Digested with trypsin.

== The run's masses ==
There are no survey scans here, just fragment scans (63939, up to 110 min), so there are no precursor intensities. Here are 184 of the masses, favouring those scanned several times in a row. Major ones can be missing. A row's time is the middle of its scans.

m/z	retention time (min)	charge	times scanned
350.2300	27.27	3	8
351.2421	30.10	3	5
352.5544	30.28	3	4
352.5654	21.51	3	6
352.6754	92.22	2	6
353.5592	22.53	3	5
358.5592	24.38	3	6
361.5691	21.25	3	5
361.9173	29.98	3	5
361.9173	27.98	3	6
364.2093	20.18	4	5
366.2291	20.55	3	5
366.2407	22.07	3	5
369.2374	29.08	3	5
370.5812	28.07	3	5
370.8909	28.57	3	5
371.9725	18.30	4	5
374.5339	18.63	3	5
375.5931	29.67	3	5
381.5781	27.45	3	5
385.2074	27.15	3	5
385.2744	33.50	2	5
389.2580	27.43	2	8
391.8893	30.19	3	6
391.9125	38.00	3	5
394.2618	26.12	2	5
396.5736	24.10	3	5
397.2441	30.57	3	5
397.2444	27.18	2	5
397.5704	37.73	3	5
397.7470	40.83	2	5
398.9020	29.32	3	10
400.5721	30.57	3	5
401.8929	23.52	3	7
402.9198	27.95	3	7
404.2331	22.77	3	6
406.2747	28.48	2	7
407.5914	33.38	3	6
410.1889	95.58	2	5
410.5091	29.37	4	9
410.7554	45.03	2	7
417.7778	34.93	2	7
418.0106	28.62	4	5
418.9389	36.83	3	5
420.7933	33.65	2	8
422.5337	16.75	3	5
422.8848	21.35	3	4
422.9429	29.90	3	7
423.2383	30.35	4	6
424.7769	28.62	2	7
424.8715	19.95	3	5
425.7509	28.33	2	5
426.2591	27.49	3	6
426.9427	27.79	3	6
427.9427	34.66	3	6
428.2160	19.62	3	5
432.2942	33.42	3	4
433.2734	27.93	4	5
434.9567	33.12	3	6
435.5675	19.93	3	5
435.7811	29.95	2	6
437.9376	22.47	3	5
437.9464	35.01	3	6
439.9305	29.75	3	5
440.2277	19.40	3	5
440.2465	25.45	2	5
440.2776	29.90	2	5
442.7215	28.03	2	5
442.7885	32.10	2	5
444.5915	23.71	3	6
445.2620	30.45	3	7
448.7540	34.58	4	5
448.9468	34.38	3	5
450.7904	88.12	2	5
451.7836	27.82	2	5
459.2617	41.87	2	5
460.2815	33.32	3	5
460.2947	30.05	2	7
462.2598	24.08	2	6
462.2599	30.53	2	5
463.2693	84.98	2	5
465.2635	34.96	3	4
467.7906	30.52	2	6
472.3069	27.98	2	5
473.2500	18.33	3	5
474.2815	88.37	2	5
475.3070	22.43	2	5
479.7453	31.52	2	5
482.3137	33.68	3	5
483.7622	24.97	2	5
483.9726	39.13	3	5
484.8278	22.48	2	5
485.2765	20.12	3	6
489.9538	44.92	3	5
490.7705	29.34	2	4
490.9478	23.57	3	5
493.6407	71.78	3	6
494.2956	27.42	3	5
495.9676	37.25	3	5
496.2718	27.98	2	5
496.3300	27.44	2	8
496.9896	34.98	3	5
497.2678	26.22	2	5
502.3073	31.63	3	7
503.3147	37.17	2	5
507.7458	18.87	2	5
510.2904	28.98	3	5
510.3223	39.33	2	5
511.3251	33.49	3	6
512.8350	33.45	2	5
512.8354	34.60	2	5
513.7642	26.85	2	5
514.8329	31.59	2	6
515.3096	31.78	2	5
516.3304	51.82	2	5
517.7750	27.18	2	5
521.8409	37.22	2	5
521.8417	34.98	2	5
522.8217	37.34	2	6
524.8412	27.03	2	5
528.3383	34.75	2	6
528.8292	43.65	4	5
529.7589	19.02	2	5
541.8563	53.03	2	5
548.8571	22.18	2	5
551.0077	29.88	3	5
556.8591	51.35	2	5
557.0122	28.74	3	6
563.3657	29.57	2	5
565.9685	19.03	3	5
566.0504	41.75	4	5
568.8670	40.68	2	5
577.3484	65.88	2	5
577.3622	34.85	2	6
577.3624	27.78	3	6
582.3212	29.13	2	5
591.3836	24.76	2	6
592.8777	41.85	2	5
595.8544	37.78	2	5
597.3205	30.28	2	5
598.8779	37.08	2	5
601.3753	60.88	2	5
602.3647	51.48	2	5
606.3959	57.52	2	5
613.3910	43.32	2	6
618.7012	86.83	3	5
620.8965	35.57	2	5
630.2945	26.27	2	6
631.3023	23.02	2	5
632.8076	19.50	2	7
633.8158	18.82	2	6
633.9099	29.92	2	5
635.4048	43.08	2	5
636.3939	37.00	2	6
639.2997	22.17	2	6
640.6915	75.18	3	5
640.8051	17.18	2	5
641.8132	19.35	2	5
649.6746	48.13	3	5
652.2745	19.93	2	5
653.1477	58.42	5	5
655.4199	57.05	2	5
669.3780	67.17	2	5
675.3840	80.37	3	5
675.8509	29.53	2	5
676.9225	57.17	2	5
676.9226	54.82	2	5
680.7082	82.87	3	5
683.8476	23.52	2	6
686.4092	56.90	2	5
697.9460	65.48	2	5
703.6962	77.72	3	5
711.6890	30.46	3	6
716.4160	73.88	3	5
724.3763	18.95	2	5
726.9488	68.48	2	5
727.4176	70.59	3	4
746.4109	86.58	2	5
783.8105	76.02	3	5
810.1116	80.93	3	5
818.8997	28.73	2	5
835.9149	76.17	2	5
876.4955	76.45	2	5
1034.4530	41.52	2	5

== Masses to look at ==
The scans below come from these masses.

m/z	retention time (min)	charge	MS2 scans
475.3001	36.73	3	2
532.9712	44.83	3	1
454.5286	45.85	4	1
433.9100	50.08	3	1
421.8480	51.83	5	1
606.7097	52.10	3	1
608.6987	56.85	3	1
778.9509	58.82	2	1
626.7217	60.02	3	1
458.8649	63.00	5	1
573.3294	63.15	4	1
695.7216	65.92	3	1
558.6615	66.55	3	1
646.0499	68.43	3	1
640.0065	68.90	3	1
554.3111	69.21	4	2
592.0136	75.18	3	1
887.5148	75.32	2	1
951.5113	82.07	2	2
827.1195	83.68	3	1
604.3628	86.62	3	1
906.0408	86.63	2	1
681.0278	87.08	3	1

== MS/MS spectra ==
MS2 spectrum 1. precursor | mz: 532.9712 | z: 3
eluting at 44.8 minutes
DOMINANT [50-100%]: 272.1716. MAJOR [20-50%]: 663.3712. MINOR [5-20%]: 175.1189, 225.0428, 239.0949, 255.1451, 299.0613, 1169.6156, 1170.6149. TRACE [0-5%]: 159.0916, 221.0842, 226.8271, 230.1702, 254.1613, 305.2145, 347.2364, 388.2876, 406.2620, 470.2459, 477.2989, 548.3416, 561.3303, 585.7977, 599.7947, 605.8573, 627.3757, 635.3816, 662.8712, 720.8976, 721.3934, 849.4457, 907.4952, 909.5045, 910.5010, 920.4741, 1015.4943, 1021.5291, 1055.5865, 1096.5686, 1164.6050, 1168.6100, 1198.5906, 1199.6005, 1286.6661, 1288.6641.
Ion assignments:
| m/z | ion |
|---|---|
| 175.12 | y1 |
| 272.17 | y2 |
| 406.26 | b1 |
| 477.30 | b2 |
| 548.34 | b4 2+ |
| 605.86 | b5 2+ |
| 254.16 | y2-H2O |
| 255.15 | y2-NH3 |
| 635.38 | a3 |
| 849.45 | internal WK[+304.2071]DD |
| 159.09 | imm. W |
| 305.21 | tag ion |
Shortlist:
1. [+304.2071]-TAWK[+304.2071]DDPR (0.99)

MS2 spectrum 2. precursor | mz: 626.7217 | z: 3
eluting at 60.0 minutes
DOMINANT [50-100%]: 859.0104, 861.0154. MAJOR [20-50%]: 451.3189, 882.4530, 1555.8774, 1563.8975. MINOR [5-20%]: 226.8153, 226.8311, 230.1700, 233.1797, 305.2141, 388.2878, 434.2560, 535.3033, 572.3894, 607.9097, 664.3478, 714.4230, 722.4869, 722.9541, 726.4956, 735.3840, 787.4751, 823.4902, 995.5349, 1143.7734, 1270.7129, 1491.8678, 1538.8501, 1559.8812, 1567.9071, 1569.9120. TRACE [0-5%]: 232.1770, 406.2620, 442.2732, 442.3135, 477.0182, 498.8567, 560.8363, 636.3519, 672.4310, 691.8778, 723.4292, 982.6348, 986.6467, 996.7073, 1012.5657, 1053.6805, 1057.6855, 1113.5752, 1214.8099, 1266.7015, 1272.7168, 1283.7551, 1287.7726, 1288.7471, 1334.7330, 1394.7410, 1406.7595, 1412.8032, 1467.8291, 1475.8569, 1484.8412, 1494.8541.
Ion assignments:
| m/z | ion |
|---|---|
| 451.32 | y1 |
| 442.31 | y2 2+ |
| 996.71 | y3 |
| 498.86 | y3 2+ |
| 1143.77 | y4 |
| 572.39 | y4 2+ |
| 1214.81 | y5 |
| 607.91 | y5 2+ |
| 672.43 | y6 2+ |
| 722.95 | y7 2+ |
| 434.26 | b1 |
| 535.30 | b2 |
| 664.35 | b3 |
| 735.38 | b4 |
| 882.45 | b5 |
| 995.53 | b6 |
| 714.42 | b7 2+ |
| 406.26 | a1 |
| 636.35 | a3 |
| 305.21 | tag ion |
Shortlist:
1. [+304.2071]-ETEAFLK[+304.2071]K[+304.2071] (0.99)

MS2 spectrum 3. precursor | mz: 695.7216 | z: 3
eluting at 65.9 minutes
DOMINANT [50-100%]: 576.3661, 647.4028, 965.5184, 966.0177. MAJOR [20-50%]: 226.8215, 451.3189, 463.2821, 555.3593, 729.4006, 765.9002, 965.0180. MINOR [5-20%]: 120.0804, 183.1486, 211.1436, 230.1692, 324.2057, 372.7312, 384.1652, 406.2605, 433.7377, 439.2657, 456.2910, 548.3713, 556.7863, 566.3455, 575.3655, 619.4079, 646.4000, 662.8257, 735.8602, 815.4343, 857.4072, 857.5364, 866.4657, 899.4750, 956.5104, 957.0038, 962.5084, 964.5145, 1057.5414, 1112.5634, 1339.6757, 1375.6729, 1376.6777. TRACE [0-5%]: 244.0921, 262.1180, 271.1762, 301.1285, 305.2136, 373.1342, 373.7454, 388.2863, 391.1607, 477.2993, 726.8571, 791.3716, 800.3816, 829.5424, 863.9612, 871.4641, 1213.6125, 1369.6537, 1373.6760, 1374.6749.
Ion assignments:
| m/z | ion |
|---|---|
| 456.29 | y4 |
| 555.36 | y5 |
| 871.46 | y8 |
| 1057.54 | y9 |
| 1339.68 | y12 |
| 477.30 | b2 |
| 373.75 | b4 2+ |
| 765.90 | b11 2+ |
| 815.43 | b12 2+ |
| 863.96 | b13 2+ |
| 899.48 | b14 2+ |
| 271.18 | y2-NH3 |
| 439.27 | y4-NH3 |
| 305.21 | tag ion |
Shortlist:
1. [+304.2071]-ATLRPGQWSNDVPALR (0.99)

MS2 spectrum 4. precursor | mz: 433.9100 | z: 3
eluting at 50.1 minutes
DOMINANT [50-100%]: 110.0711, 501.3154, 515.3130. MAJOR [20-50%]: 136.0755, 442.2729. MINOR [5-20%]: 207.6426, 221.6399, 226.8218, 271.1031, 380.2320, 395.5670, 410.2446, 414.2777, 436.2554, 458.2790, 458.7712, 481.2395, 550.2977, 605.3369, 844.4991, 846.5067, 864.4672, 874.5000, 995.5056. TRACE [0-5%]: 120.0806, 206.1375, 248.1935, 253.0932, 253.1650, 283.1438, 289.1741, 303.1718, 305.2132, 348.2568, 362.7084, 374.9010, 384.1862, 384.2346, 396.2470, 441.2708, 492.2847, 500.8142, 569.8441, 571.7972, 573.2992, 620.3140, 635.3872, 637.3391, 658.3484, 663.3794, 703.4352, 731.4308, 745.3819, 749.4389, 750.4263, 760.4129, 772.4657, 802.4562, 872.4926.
Ion assignments:
| m/z | ion |
|---|---|
| 271.10 | y2 |
| 384.19 | y3 |
| 481.24 | y4 |
| 637.34 | y5 |
| 750.43 | y6 |
| 864.47 | y7 |
| 436.26 | b1 |
| 550.30 | b2 |
| 663.38 | b3 |
| 410.24 | b4 2+ |
| 458.77 | b5 2+ |
| 515.31 | b6 2+ |
| 253.09 | y2-H2O |
| 620.31 | y5-NH3 |
| 802.46 | b4-NH3 |
| 635.39 | a3 |
| 384.23 | internal NIR |
| 110.07 | imm. H |
| 305.21 | tag ion |
Shortlist:
1. [+304.2071]-MNIRPLHD (0.99)

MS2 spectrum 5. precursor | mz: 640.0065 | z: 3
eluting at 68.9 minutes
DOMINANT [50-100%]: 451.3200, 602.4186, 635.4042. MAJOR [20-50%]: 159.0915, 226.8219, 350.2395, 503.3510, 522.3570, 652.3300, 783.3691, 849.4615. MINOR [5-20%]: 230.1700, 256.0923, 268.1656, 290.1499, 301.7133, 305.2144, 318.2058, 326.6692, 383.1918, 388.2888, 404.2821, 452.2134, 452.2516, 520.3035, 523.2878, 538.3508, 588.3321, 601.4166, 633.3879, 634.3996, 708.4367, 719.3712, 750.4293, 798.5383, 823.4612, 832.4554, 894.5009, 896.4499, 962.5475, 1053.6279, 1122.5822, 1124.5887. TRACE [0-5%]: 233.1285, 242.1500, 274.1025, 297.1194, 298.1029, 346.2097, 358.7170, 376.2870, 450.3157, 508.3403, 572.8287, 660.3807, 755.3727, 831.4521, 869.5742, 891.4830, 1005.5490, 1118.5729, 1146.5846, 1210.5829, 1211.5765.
Ion assignments:
| m/z | ion |
|---|---|
| 451.32 | y1 |
| 522.36 | y2 |
| 708.44 | y3 |
| 823.46 | y4 |
| 894.50 | y5 |
| 452.25 | b1 |
| 523.29 | b2 |
| 652.33 | b3 |
| 783.37 | b4 |
| 896.45 | b5 |
| 1210.58 | b8 |
| 346.21 | y3-NH3 2+ |
| 588.33 | b3-CH4SO |
| 719.37 | b4-CH4SO |
| 832.46 | b5-CH4SO |
| 1146.58 | b8-CH4SO |
| 755.37 | a4 |
| 159.09 | imm. W |
| 305.21 | tag ion |
| 1211.58 | b8 13C |
Shortlist:
1. [+304.2071]-M[+15.9949]AEMIQADWAK[+304.2071] (0.99)
Apparently also in the isolation window: [+304.2071]-VVVPVADSVDPSK[+304.2071] (3+, m/z 640.71): b2 503.35, y2 538.35, b3 602.42, y3 635.40, y4 750.43, b5 798.54, b6 869.57

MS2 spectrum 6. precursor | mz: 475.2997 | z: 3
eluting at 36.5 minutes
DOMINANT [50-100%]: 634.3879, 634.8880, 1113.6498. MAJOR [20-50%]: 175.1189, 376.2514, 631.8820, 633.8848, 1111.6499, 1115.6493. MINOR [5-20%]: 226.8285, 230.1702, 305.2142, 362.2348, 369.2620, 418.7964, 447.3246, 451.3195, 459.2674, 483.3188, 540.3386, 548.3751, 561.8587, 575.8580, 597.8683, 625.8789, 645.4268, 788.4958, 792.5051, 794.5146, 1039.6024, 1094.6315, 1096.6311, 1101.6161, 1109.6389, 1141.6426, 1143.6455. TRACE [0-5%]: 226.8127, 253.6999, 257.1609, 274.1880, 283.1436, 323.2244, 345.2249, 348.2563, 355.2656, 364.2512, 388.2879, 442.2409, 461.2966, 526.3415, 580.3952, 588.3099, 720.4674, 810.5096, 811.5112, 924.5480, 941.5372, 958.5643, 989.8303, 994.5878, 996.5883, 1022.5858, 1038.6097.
Ion assignments:
| m/z | ion |
|---|---|
| 175.12 | y1 |
| 274.19 | y2 |
| 345.22 | y3 |
| 459.27 | y4 |
| 588.31 | y5 |
| 369.26 | b1 2+ |
| 418.80 | b2 2+ |
| 483.32 | b3 2+ |
| 540.34 | b4 2+ |
| 575.86 | b5 2+ |
| 257.16 | y2-NH3 |
| 442.24 | y4-NH3 |
| 305.21 | tag ion |
Shortlist:
1. [+304.2071]-K[+304.2071]VENAVR (0.90)

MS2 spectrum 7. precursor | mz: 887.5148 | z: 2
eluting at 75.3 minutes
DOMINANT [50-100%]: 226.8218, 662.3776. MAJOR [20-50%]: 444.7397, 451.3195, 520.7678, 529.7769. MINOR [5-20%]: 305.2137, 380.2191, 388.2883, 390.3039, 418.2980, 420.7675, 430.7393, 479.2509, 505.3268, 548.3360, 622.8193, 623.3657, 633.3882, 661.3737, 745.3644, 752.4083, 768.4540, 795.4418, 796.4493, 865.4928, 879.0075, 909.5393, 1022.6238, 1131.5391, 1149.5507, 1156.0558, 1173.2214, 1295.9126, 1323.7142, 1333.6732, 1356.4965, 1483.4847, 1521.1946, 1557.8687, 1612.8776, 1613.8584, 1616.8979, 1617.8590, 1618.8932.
Ion assignments:
| m/z | ion |
|---|---|
| 451.32 | y1 |
| 623.37 | y3 |
| 752.41 | y4 |
| 865.49 | y5 |
| 418.30 | b1 |
| 505.33 | b2 |
| 633.39 | b3 |
| 796.45 | b4 |
| 909.54 | b5 |
| 1022.62 | b6 |
| 1323.71 | b9 |
| 548.34 | y2-H2O |
| 390.30 | a1 |
| 768.45 | a4 |
| 879.01 | prec-NH3 2+ |
| 305.21 | tag ion |
Shortlist:
1. [+304.2071]-LSQYILEGDK[+304.2071] (0.99)

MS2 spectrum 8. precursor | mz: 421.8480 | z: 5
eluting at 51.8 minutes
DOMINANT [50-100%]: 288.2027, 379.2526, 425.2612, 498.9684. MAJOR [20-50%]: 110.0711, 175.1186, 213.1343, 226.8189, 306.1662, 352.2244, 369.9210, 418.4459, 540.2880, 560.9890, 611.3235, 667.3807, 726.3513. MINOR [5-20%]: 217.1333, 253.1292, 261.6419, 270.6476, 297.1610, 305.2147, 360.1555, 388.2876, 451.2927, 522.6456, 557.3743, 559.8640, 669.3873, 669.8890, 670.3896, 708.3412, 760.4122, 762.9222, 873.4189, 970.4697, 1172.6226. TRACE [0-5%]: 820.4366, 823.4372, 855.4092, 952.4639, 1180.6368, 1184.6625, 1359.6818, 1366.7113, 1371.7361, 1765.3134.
Ion assignments:
| m/z | ion |
|---|---|
| 175.12 | y1 |
| 288.20 | y2 |
| 425.26 | y3 |
| 213.13 | y3 2+ |
| 540.29 | y4 |
| 270.65 | y4 2+ |
| 611.32 | y5 |
| 306.17 | y5 2+ |
| 726.35 | y6 |
| 873.42 | y7 |
| 970.47 | y8 |
| 352.22 | b3 2+ |
| 379.25 | b4 3+ |
| 498.97 | b7 3+ |
| 522.65 | b8 3+ |
| 560.99 | b9 3+ |
| 261.64 | y4-H2O 2+ |
| 297.16 | y5-H2O 2+ |
| 708.34 | y6-H2O |
| 855.41 | y7-H2O |
| 952.46 | y8-H2O |
| 557.37 | b2-NH3 |
| 559.86 | b4-NH3 2+ |
| 418.45 | prec-NH3 5+ |
| 360.16 | internal PFD |
| 110.07 | imm. H |
| 305.21 | tag ion |
Shortlist:
1. [+304.2071]-RLEK[+304.2071]PFDADHLR (0.99)

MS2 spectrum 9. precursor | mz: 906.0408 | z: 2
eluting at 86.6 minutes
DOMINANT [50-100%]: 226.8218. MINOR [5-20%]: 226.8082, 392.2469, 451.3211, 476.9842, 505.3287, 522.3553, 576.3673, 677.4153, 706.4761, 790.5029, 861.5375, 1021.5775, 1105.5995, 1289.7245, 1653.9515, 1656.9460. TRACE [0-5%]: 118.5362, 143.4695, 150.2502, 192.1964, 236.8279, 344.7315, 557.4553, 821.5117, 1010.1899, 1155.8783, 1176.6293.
Ion assignments:
| m/z | ion |
|---|---|
| 451.32 | y1 |
| 522.36 | y2 |
| 706.48 | y4 |
| 821.51 | y5 |
| 1021.58 | y7 |
| 392.25 | b1 |
| 505.33 | b2 |
| 576.37 | b3 |
| 677.42 | b4 |
| 790.50 | b5 |
| 861.54 | b6 |
| 1105.60 | b8 |
| 1176.63 | b9 |
| 1289.72 | b10 |
Shortlist:
1. [+304.2071]-SLATLAEDALAK[+304.2071] (0.99)

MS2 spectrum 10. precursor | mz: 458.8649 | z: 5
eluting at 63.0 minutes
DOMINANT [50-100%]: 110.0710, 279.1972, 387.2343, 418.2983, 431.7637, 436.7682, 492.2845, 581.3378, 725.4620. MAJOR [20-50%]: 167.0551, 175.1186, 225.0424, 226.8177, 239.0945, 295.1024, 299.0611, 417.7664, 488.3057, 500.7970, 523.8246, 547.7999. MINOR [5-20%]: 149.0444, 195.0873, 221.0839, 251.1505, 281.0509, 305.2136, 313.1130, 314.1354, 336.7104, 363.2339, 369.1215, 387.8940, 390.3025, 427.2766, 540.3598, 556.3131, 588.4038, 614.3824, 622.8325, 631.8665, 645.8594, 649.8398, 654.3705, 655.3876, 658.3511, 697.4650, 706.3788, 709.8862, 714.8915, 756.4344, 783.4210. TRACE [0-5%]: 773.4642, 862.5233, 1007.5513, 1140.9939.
Ion assignments:
| m/z | ion |
|---|---|
| 175.12 | y1 |
| 279.20 | y4 2+ |
| 336.71 | y5 2+ |
| 773.46 | y6 |
| 387.23 | y6 2+ |
| 436.77 | y7 2+ |
| 500.80 | y8 2+ |
| 622.83 | y10 2+ |
| 658.35 | y11 2+ |
| 714.89 | y12 2+ |
| 783.42 | y13 2+ |
| 418.30 | b1 |
| 588.40 | b3 |
| 725.46 | b4 |
| 363.23 | b4 2+ |
| 862.52 | b5 |
| 431.76 | b5 2+ |
| 488.31 | b6 2+ |
| 523.82 | b7 2+ |
| 581.34 | b8 2+ |
| 387.89 | b8 3+ |
| 645.86 | b9 2+ |
| 709.89 | b10 2+ |
| 427.28 | y3-NH3 |
| 540.36 | y4-NH3 |
| 655.39 | y5-NH3 |
| 756.43 | y6-NH3 |
| 492.28 | y8-NH3 2+ |
| 556.31 | y9-H2O 2+ |
| 649.84 | y11-NH3 2+ |
| 706.38 | y12-NH3 2+ |
| 390.30 | a1 |
| 697.47 | a4 |
| 195.09 | internal GH |
| 251.15 | internal HI |
| 110.07 | imm. H |
| 305.21 | tag ion |
Shortlist:
1. [+304.2071]-LIGHHIADEQVTDILRR (0.99)

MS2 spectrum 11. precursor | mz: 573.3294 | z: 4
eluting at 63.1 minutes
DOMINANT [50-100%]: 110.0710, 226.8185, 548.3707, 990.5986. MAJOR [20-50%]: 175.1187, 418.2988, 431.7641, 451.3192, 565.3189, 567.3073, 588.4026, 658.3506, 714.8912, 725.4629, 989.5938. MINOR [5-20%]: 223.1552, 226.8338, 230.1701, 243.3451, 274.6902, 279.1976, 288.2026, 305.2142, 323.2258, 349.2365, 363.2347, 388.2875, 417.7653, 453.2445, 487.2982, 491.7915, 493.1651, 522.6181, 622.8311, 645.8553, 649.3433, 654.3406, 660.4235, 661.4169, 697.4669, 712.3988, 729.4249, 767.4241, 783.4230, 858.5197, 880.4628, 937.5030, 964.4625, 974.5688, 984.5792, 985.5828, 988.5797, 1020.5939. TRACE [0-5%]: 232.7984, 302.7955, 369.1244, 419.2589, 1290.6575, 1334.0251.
Same neutral mass as scan 10, in a different charge state and at about the same time. The peaks in common include that scan's b5 2+, b9 2+, y1, y4 2+, y10 2+, y11 2+, y12 2+ and y13 2+.
Ion assignments:
| m/z | ion |
|---|---|
| 175.12 | y1 |
| 279.20 | y4 2+ |
| 565.32 | y9 2+ |
| 622.83 | y10 2+ |
| 658.35 | y11 2+ |
| 714.89 | y12 2+ |
| 783.42 | y13 2+ |
| 522.62 | y13 3+ |
| 880.46 | y15 2+ |
| 418.30 | b1 |
| 588.40 | b3 |
| 725.46 | b4 |
| 363.23 | b4 2+ |
| 431.76 | b5 2+ |
| 645.86 | b9 2+ |
| 491.79 | y8-H2O 2+ |
| 649.34 | y11-H2O 2+ |
| 697.47 | a4 |
| 110.07 | imm. H |
| 305.21 | tag ion |
Shortlist:
1. [+304.2071]-LIGHHIADEQVTDILRR (0.99)

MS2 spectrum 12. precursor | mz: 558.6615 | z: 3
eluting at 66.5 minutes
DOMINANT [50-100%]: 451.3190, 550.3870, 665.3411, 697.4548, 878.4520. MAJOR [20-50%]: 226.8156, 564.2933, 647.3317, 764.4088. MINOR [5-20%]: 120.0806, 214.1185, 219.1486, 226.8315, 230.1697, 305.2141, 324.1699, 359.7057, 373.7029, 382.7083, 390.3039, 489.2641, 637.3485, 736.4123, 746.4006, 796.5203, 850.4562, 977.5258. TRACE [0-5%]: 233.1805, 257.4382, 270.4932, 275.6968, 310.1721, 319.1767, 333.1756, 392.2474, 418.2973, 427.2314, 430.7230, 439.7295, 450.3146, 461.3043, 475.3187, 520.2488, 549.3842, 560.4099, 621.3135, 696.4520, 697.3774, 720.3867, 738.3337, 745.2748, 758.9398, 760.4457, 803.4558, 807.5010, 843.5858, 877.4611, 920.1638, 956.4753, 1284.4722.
Ion assignments:
| m/z | ion |
|---|---|
| 451.32 | y1 |
| 550.39 | y2 |
| 275.70 | y2 2+ |
| 697.45 | y3 |
| 796.52 | y4 |
| 392.25 | b1 |
| 564.29 | b3 |
| 665.34 | b4 |
| 764.41 | b5 |
| 878.45 | b6 |
| 977.53 | b7 |
| 647.33 | b4-H2O |
| 746.40 | b5-H2O |
| 637.35 | a4 |
| 736.41 | a5 |
| 850.46 | a6 |
| 214.12 | internal VN |
| 120.08 | imm. F |
| 305.21 | tag ion |
Shortlist:
1. [+304.2071]-SGDTVNVFVK[+304.2071] (0.99)

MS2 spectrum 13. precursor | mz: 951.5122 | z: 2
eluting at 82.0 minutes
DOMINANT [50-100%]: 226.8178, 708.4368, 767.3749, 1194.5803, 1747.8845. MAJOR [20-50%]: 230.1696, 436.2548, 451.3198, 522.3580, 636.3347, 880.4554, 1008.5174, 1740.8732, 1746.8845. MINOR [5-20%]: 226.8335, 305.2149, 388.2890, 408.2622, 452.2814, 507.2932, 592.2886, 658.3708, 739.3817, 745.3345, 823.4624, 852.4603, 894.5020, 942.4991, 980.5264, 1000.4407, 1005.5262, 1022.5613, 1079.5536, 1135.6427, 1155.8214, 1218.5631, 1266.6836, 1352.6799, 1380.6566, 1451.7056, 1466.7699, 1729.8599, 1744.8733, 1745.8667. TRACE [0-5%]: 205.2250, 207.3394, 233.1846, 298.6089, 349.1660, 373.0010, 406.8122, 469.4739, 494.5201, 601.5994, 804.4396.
Relative to scan 5, the neutral mass is about 15.99 Da lighter. The peaks in common include that scan's y1, y2, y3, y4 and y5. Shifted by that mass: that scan's b1 to 436.25, b2 to 507.29, b3 to 636.33, b4 to 767.37, b5 to 880.46.
Ion assignments:
| m/z | ion |
|---|---|
| 451.32 | y1 |
| 522.36 | y2 |
| 708.44 | y3 |
| 823.46 | y4 |
| 894.50 | y5 |
| 1022.56 | y6 |
| 1135.64 | y7 |
| 1266.68 | y8 |
| 1466.77 | y10 |
| 436.25 | b1 |
| 507.29 | b2 |
| 636.33 | b3 |
| 767.37 | b4 |
| 880.46 | b5 |
| 1008.52 | b6 |
| 1079.55 | b7 |
| 1194.58 | b8 |
| 1380.66 | b9 |
| 1451.71 | b10 |
| 1005.53 | y6-NH3 |
| 408.26 | a1 |
| 739.38 | a4 |
| 852.46 | a5 |
| 980.53 | a6 |
| 942.50 | prec-H2O 2+ |
| 305.21 | tag ion |
Shortlist:
1. [+304.2071]-MAEMIQADWAK[+304.2071] (0.99)

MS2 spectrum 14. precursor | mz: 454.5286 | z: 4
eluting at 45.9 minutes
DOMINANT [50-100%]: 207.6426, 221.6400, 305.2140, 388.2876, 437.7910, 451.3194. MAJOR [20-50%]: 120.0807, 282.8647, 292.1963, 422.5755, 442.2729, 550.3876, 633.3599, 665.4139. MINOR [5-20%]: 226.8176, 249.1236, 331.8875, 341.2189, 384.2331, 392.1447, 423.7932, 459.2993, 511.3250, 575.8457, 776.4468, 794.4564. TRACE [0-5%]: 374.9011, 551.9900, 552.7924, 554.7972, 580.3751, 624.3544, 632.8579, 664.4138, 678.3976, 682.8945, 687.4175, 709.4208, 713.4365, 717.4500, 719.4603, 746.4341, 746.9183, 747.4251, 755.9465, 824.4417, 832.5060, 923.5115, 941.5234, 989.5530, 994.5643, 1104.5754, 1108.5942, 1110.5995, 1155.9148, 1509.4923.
Ion assignments:
| m/z | ion |
|---|---|
| 451.32 | y1 |
| 550.39 | y2 |
| 665.41 | y3 |
| 794.46 | y4 |
| 941.52 | y5 |
| 687.42 | y6 2+ |
| 442.27 | b1 |
| 221.64 | b1 2+ |
| 437.79 | b2 2+ |
| 292.20 | b2 3+ |
| 511.33 | b3 2+ |
| 341.22 | b3 3+ |
| 575.85 | b4 2+ |
| 384.23 | b4 3+ |
| 633.36 | b5 2+ |
| 422.58 | b5 3+ |
| 682.89 | b6 2+ |
| 776.45 | y4-H2O |
| 923.51 | y5-H2O |
| 624.35 | b5-H2O 2+ |
| 392.14 | internal FED |
| 580.38 | internal K[+304.2071]F |
| 709.42 | internal K[+304.2071]FE |
| 824.44 | internal K[+304.2071]FED |
| 120.08 | imm. F |
| 305.21 | tag ion |
Shortlist:
1. [+304.2071]-HK[+304.2071]FEDVK[+304.2071] (0.99)

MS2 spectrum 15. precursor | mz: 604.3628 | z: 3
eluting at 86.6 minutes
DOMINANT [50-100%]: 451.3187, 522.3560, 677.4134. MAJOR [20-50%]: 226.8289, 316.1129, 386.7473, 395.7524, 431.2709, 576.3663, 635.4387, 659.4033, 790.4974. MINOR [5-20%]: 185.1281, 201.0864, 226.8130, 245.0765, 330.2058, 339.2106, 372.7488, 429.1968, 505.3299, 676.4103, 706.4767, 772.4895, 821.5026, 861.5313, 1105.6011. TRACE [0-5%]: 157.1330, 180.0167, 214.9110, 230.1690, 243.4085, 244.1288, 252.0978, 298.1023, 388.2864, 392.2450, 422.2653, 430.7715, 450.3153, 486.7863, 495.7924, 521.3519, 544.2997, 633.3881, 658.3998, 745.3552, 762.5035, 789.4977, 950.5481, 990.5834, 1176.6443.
Same neutral mass as scan 9, at another charge and at about the same time. Shared peaks include that scan's b5, b6, b8, b9, y1, y2, y4 and y5.
Ion assignments:
| m/z | ion |
|---|---|
| 451.32 | y1 |
| 522.36 | y2 |
| 635.44 | y3 |
| 706.48 | y4 |
| 821.50 | y5 |
| 950.55 | y6 |
| 392.25 | b1 |
| 505.33 | b2 |
| 576.37 | b3 |
| 677.41 | b4 |
| 790.50 | b5 |
| 861.53 | b6 |
| 990.58 | b7 |
| 1105.60 | b8 |
| 1176.64 | b9 |
| 659.40 | b4-H2O |
| 772.49 | b5-H2O |
| 762.50 | a5 |
| 157.13 | internal LA-CO |
| 185.13 | internal LA |
| 201.09 | internal AE |
| 245.08 | internal ED |
| 298.10 | internal AED-H2O |
| 316.11 | internal AED |
| 429.20 | internal LAED |
Shortlist:
1. [+304.2071]-SLATLAEDALAK[+304.2071] (0.99)

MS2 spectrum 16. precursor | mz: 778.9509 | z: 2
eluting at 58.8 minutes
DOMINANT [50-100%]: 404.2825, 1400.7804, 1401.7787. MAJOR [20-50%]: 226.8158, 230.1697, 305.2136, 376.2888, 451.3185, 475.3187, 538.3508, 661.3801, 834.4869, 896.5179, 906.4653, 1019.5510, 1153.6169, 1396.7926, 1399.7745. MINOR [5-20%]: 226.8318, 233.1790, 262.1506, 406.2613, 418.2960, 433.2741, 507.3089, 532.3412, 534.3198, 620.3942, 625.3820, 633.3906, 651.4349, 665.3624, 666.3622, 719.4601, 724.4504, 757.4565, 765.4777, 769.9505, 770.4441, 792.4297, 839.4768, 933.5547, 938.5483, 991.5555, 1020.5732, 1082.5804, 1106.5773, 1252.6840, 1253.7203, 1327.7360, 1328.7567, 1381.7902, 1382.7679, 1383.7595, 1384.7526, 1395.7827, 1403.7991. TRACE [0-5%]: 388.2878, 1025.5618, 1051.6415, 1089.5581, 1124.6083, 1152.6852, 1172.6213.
Ion assignments:
| m/z | ion |
|---|---|
| 451.32 | y1 |
| 538.35 | y2 |
| 651.43 | y3 |
| 765.48 | y4 |
| 896.52 | y5 |
| 1025.56 | y6 |
| 1082.58 | y7 |
| 1153.62 | y8 |
| 404.28 | b1 |
| 475.32 | b2 |
| 532.34 | b3 |
| 661.38 | b4 |
| 792.43 | b5 |
| 906.47 | b6 |
| 1019.55 | b7 |
| 1106.58 | b8 |
| 1089.56 | b8-NH3 |
| 376.29 | a1 |
| 633.39 | a4 |
| 991.56 | a7 |
| 769.95 | prec-H2O 2+ |
| 770.44 | prec-NH3 2+ |
| 305.21 | tag ion |
Shortlist:
1. [+304.2071]-VAGEMNLSK[+304.2071] (0.99)
Apparently also in the isolation window: [+304.2071]-TTLVDVSSK[+304.2071] (2+, m/z 779.47): b2 507.31, b3 620.39, y3 625.38, b4 719.46, y4 724.45, b5 834.49, y5 839.48, b6 933.55, y6 938.55

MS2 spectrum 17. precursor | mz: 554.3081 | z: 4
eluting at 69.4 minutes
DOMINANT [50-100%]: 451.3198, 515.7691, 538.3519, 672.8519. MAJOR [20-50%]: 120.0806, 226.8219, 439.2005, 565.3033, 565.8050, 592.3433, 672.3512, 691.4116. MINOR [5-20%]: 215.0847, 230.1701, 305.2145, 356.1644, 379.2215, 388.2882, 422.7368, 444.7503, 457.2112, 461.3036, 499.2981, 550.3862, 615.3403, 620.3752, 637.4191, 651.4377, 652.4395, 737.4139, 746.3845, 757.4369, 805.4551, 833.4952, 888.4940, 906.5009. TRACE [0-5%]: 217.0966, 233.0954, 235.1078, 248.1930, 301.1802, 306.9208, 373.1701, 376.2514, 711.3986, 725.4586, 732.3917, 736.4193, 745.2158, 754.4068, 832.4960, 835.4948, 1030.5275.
Ion assignments:
| m/z | ion |
|---|---|
| 451.32 | y1 |
| 550.39 | y2 |
| 637.42 | y3 |
| 376.25 | b1 |
| 620.38 | b3 |
| 757.44 | b4 |
| 379.22 | b4 2+ |
| 422.74 | b5 2+ |
| 1030.53 | b7 |
| 515.77 | b7 2+ |
| 565.30 | b8 2+ |
| 672.35 | b10 2+ |
| 217.10 | internal FS-H2O |
| 235.11 | internal FS |
| 373.17 | internal SGEV |
| 120.08 | imm. F |
| 305.21 | tag ion |
| 565.81 | b8 2+ 13C |
Shortlist:
1. [+304.2071]-AMLHSGEVVDFSSVK[+304.2071] (0.99)

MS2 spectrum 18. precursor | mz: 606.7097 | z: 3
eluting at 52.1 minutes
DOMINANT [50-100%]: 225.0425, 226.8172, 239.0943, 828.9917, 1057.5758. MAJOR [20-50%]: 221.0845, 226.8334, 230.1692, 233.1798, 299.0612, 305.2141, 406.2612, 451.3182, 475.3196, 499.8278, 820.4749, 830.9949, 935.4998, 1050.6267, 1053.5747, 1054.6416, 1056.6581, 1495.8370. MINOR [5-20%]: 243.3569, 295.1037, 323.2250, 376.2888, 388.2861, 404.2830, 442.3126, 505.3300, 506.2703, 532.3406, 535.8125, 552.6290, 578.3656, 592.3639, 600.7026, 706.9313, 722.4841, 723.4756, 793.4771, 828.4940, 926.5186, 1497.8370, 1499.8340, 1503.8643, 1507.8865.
Ion assignments:
| m/z | ion |
|---|---|
| 451.32 | y1 |
| 442.31 | y2 2+ |
| 499.83 | y3 2+ |
| 706.93 | y7 2+ |
| 406.26 | b1 |
| 505.33 | b2 |
| 592.36 | b3 |
| 820.47 | b5 |
| 935.50 | b6 |
| 600.70 | prec-H2O 3+ |
| 305.21 | tag ion |
Shortlist:
1. [+304.2071]-TVSLN[+0.9840]DK[+304.2071]K[+304.2071] (0.98)

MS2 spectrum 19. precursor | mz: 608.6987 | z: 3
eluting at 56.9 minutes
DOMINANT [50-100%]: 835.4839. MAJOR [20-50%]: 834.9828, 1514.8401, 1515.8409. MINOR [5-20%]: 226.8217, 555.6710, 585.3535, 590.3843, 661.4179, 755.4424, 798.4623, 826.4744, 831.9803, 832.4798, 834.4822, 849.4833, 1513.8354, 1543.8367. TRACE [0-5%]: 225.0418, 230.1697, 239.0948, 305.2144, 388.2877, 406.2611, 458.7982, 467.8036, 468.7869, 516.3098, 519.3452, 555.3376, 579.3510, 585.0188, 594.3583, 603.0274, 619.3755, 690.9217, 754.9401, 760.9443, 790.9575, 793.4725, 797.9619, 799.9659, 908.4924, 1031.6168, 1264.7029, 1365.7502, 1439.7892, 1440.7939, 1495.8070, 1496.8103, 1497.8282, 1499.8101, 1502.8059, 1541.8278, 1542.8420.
Ion assignments:
| m/z | ion |
|---|---|
| 793.47 | y5 |
| 908.49 | y6 |
| 406.26 | b1 |
| 519.35 | b2 |
| 590.38 | b3 |
| 661.42 | b4 |
| 458.80 | b6 2+ |
| 1031.62 | b7 |
| 516.31 | b7 2+ |
| 603.03 | prec-NH3 3+ |
| 305.21 | tag ion |
Shortlist:
1. [+304.2071]-TLAAVRDAK[+304.2071]EAA (0.90)

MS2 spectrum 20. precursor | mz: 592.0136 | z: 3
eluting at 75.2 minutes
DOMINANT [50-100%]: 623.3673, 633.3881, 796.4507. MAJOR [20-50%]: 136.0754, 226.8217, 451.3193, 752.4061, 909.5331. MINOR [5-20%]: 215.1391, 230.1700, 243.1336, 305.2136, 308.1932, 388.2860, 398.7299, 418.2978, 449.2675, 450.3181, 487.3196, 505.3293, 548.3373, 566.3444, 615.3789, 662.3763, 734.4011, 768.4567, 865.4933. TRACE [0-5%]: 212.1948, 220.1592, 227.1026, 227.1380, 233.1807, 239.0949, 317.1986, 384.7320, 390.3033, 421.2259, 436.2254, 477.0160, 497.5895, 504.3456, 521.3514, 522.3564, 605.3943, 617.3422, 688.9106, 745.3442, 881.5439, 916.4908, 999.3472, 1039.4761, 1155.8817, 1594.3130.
Same neutral mass as scan 7, in a different charge state and at about the same time. The peaks in common include scan 7's b2, b3, b4, b5, y1, y3, y4 and y5.
Ion assignments:
| m/z | ion |
|---|---|
| 451.32 | y1 |
| 566.34 | y2 |
| 623.37 | y3 |
| 752.41 | y4 |
| 865.49 | y5 |
| 418.30 | b1 |
| 505.33 | b2 |
| 633.39 | b3 |
| 796.45 | b4 |
| 909.53 | b5 |
| 548.34 | y2-H2O |
| 734.40 | y4-H2O |
| 487.32 | b2-H2O |
| 615.38 | b3-H2O |
| 390.30 | a1 |
| 605.39 | a3 |
| 768.46 | a4 |
| 881.54 | a5 |
| 215.14 | internal LE-CO |
| 243.13 | internal LE |
| 136.08 | imm. Y |
| 305.21 | tag ion |
Shortlist:
1. [+304.2071]-LSQYILEGDK[+304.2071] (0.99)

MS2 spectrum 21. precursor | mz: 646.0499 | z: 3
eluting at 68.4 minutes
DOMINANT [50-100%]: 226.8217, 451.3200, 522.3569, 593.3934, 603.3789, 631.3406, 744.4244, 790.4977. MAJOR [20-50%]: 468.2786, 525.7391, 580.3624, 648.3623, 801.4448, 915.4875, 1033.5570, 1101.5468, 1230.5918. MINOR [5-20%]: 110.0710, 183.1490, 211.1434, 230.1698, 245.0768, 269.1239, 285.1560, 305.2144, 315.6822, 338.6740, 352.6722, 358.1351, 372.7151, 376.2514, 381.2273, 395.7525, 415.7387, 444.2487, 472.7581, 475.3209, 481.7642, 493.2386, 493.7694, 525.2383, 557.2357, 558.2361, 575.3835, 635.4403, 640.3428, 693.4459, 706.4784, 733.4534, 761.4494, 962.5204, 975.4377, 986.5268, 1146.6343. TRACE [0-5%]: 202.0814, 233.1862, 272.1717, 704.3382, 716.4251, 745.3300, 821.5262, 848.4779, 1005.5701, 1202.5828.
Ion assignments:
| m/z | ion |
|---|---|
| 451.32 | y1 |
| 580.36 | y2 |
| 693.45 | y3 |
| 790.50 | y4 |
| 395.75 | y4 2+ |
| 648.36 | b5 |
| 761.45 | b6 |
| 848.48 | b7 |
| 962.52 | b9 |
| 1033.56 | b10 |
| 1146.63 | b11 |
| 733.45 | a6 |
| 202.08 | internal SGG |
| 305.21 | tag ion |
Shortlist:
1. [+304.2071]-GAGTGLSGGALPLEK[+304.2071] (0.98)
Apparently also in the isolation window: [+304.2071]-YYLGNADEIAAK[+304.2071] (3+, m/z 646.03): y2 522.36, y3 593.39, b2 631.34, y4 706.48, b3 744.42, b4 801.44, b5 915.49, b6 986.53, b7 1101.55, b8 1230.59

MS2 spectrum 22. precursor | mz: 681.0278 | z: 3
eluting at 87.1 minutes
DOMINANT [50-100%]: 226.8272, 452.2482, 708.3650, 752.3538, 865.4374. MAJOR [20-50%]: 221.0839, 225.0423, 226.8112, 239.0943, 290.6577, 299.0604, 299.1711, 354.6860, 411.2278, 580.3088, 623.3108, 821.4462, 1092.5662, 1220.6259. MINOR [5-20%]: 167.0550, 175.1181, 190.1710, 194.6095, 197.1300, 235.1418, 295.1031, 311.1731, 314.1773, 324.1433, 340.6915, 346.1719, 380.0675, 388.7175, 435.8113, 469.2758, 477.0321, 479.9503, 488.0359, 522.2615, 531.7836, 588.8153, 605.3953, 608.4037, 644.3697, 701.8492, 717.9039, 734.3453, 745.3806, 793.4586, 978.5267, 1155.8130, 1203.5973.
Ion assignments:
| m/z | ion |
|---|---|
| 175.12 | y1 |
| 522.26 | y4 |
| 623.31 | y5 |
| 752.35 | y6 |
| 865.44 | y7 |
| 978.53 | y8 |
| 1092.57 | y9 |
| 1220.63 | y10 |
| 452.25 | b1 |
| 580.31 | b2 |
| 708.37 | b3 |
| 821.45 | b4 |
| 734.35 | y6-H2O |
| 1203.60 | y10-NH3 |
| 644.37 | b3-CH4SO |
| 793.46 | a4 |
| 469.28 | internal LQNI |
Shortlist:
1. [+304.2071]-M[+15.9949]QQLQNIIETAFER (0.99)

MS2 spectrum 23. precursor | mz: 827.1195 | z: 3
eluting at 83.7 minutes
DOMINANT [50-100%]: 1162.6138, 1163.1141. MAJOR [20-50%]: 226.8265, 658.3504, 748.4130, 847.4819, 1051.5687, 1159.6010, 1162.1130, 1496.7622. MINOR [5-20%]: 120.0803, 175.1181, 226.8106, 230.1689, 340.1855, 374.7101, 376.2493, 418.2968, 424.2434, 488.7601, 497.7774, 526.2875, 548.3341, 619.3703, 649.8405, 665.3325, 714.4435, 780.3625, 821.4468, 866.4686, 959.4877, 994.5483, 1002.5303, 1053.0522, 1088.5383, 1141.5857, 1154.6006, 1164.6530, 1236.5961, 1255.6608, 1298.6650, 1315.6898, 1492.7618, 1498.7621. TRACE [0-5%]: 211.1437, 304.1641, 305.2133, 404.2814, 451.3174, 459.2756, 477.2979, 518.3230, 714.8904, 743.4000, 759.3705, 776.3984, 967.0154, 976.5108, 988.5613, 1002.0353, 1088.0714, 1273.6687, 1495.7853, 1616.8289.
Ion assignments:
| m/z | ion |
|---|---|
| 175.12 | y1 |
| 459.28 | y3 |
| 776.40 | y6 |
| 976.51 | y8 |
| 488.76 | y8 2+ |
| 1315.69 | y11 |
| 658.35 | y11 2+ |
| 714.89 | y12 2+ |
| 743.40 | y13 2+ |
| 866.47 | y15 2+ |
| 1002.04 | y18 2+ |
| 376.25 | b1 |
| 477.30 | b2 |
| 548.33 | b3 |
| 619.37 | b4 |
| 748.41 | b5 |
| 847.48 | b6 |
| 994.55 | b7 |
| 1051.57 | b8 |
| 1164.65 | b9 |
| 759.37 | y6-NH3 |
| 959.49 | y8-NH3 |
| 1298.67 | y11-NH3 |
| 649.84 | y11-NH3 2+ |
| 821.45 | prec-NH3 3+ |
| 304.16 | internal VFG |
| 340.19 | internal PLE |
| 120.08 | imm. F |
| 305.21 | tag ion |
| 1002.53 | y18 2+ 13C |
Shortlist:
1. [+304.2071]-ATAAEVFGLPLETVTSEQRR (0.99)

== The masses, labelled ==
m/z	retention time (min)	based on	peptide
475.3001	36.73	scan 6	[+304.2071]-K[+304.2071]VENAVR
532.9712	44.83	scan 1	[+304.2071]-TAWK[+304.2071]DDPR
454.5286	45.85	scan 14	[+304.2071]-HK[+304.2071]FEDVK[+304.2071]
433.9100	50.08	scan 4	[+304.2071]-MNIRPLHD
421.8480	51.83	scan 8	[+304.2071]-RLEK[+304.2071]PFDADHLR
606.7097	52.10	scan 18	[+304.2071]-TVSLN[+0.9840]DK[+304.2071]K[+304.2071]
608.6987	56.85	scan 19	[+304.2071]-TLAAVRDAK[+304.2071]EAA
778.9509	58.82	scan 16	[+304.2071]-VAGEMNLSK[+304.2071]
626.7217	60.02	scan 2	[+304.2071]-ETEAFLK[+304.2071]K[+304.2071]
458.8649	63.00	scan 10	[+304.2071]-LIGHHIADEQVTDILRR
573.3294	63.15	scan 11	[+304.2071]-LIGHHIADEQVTDILRR
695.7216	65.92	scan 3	[+304.2071]-ATLRPGQWSNDVPALR
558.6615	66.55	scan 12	[+304.2071]-SGDTVNVFVK[+304.2071]
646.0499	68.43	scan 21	[+304.2071]-GAGTGLSGGALPLEK[+304.2071]
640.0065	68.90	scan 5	[+304.2071]-M[+15.9949]AEMIQADWAK[+304.2071]
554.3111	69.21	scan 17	[+304.2071]-AMLHSGEVVDFSSVK[+304.2071]
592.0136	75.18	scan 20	[+304.2071]-LSQYILEGDK[+304.2071]
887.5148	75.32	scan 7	[+304.2071]-LSQYILEGDK[+304.2071]
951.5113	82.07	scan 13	[+304.2071]-MAEMIQADWAK[+304.2071]
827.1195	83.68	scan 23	[+304.2071]-ATAAEVFGLPLETVTSEQRR
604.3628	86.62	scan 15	[+304.2071]-SLATLAEDALAK[+304.2071]
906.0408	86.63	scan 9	[+304.2071]-SLATLAEDALAK[+304.2071]
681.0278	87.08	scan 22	[+304.2071]-M[+15.9949]QQLQNIIETAFER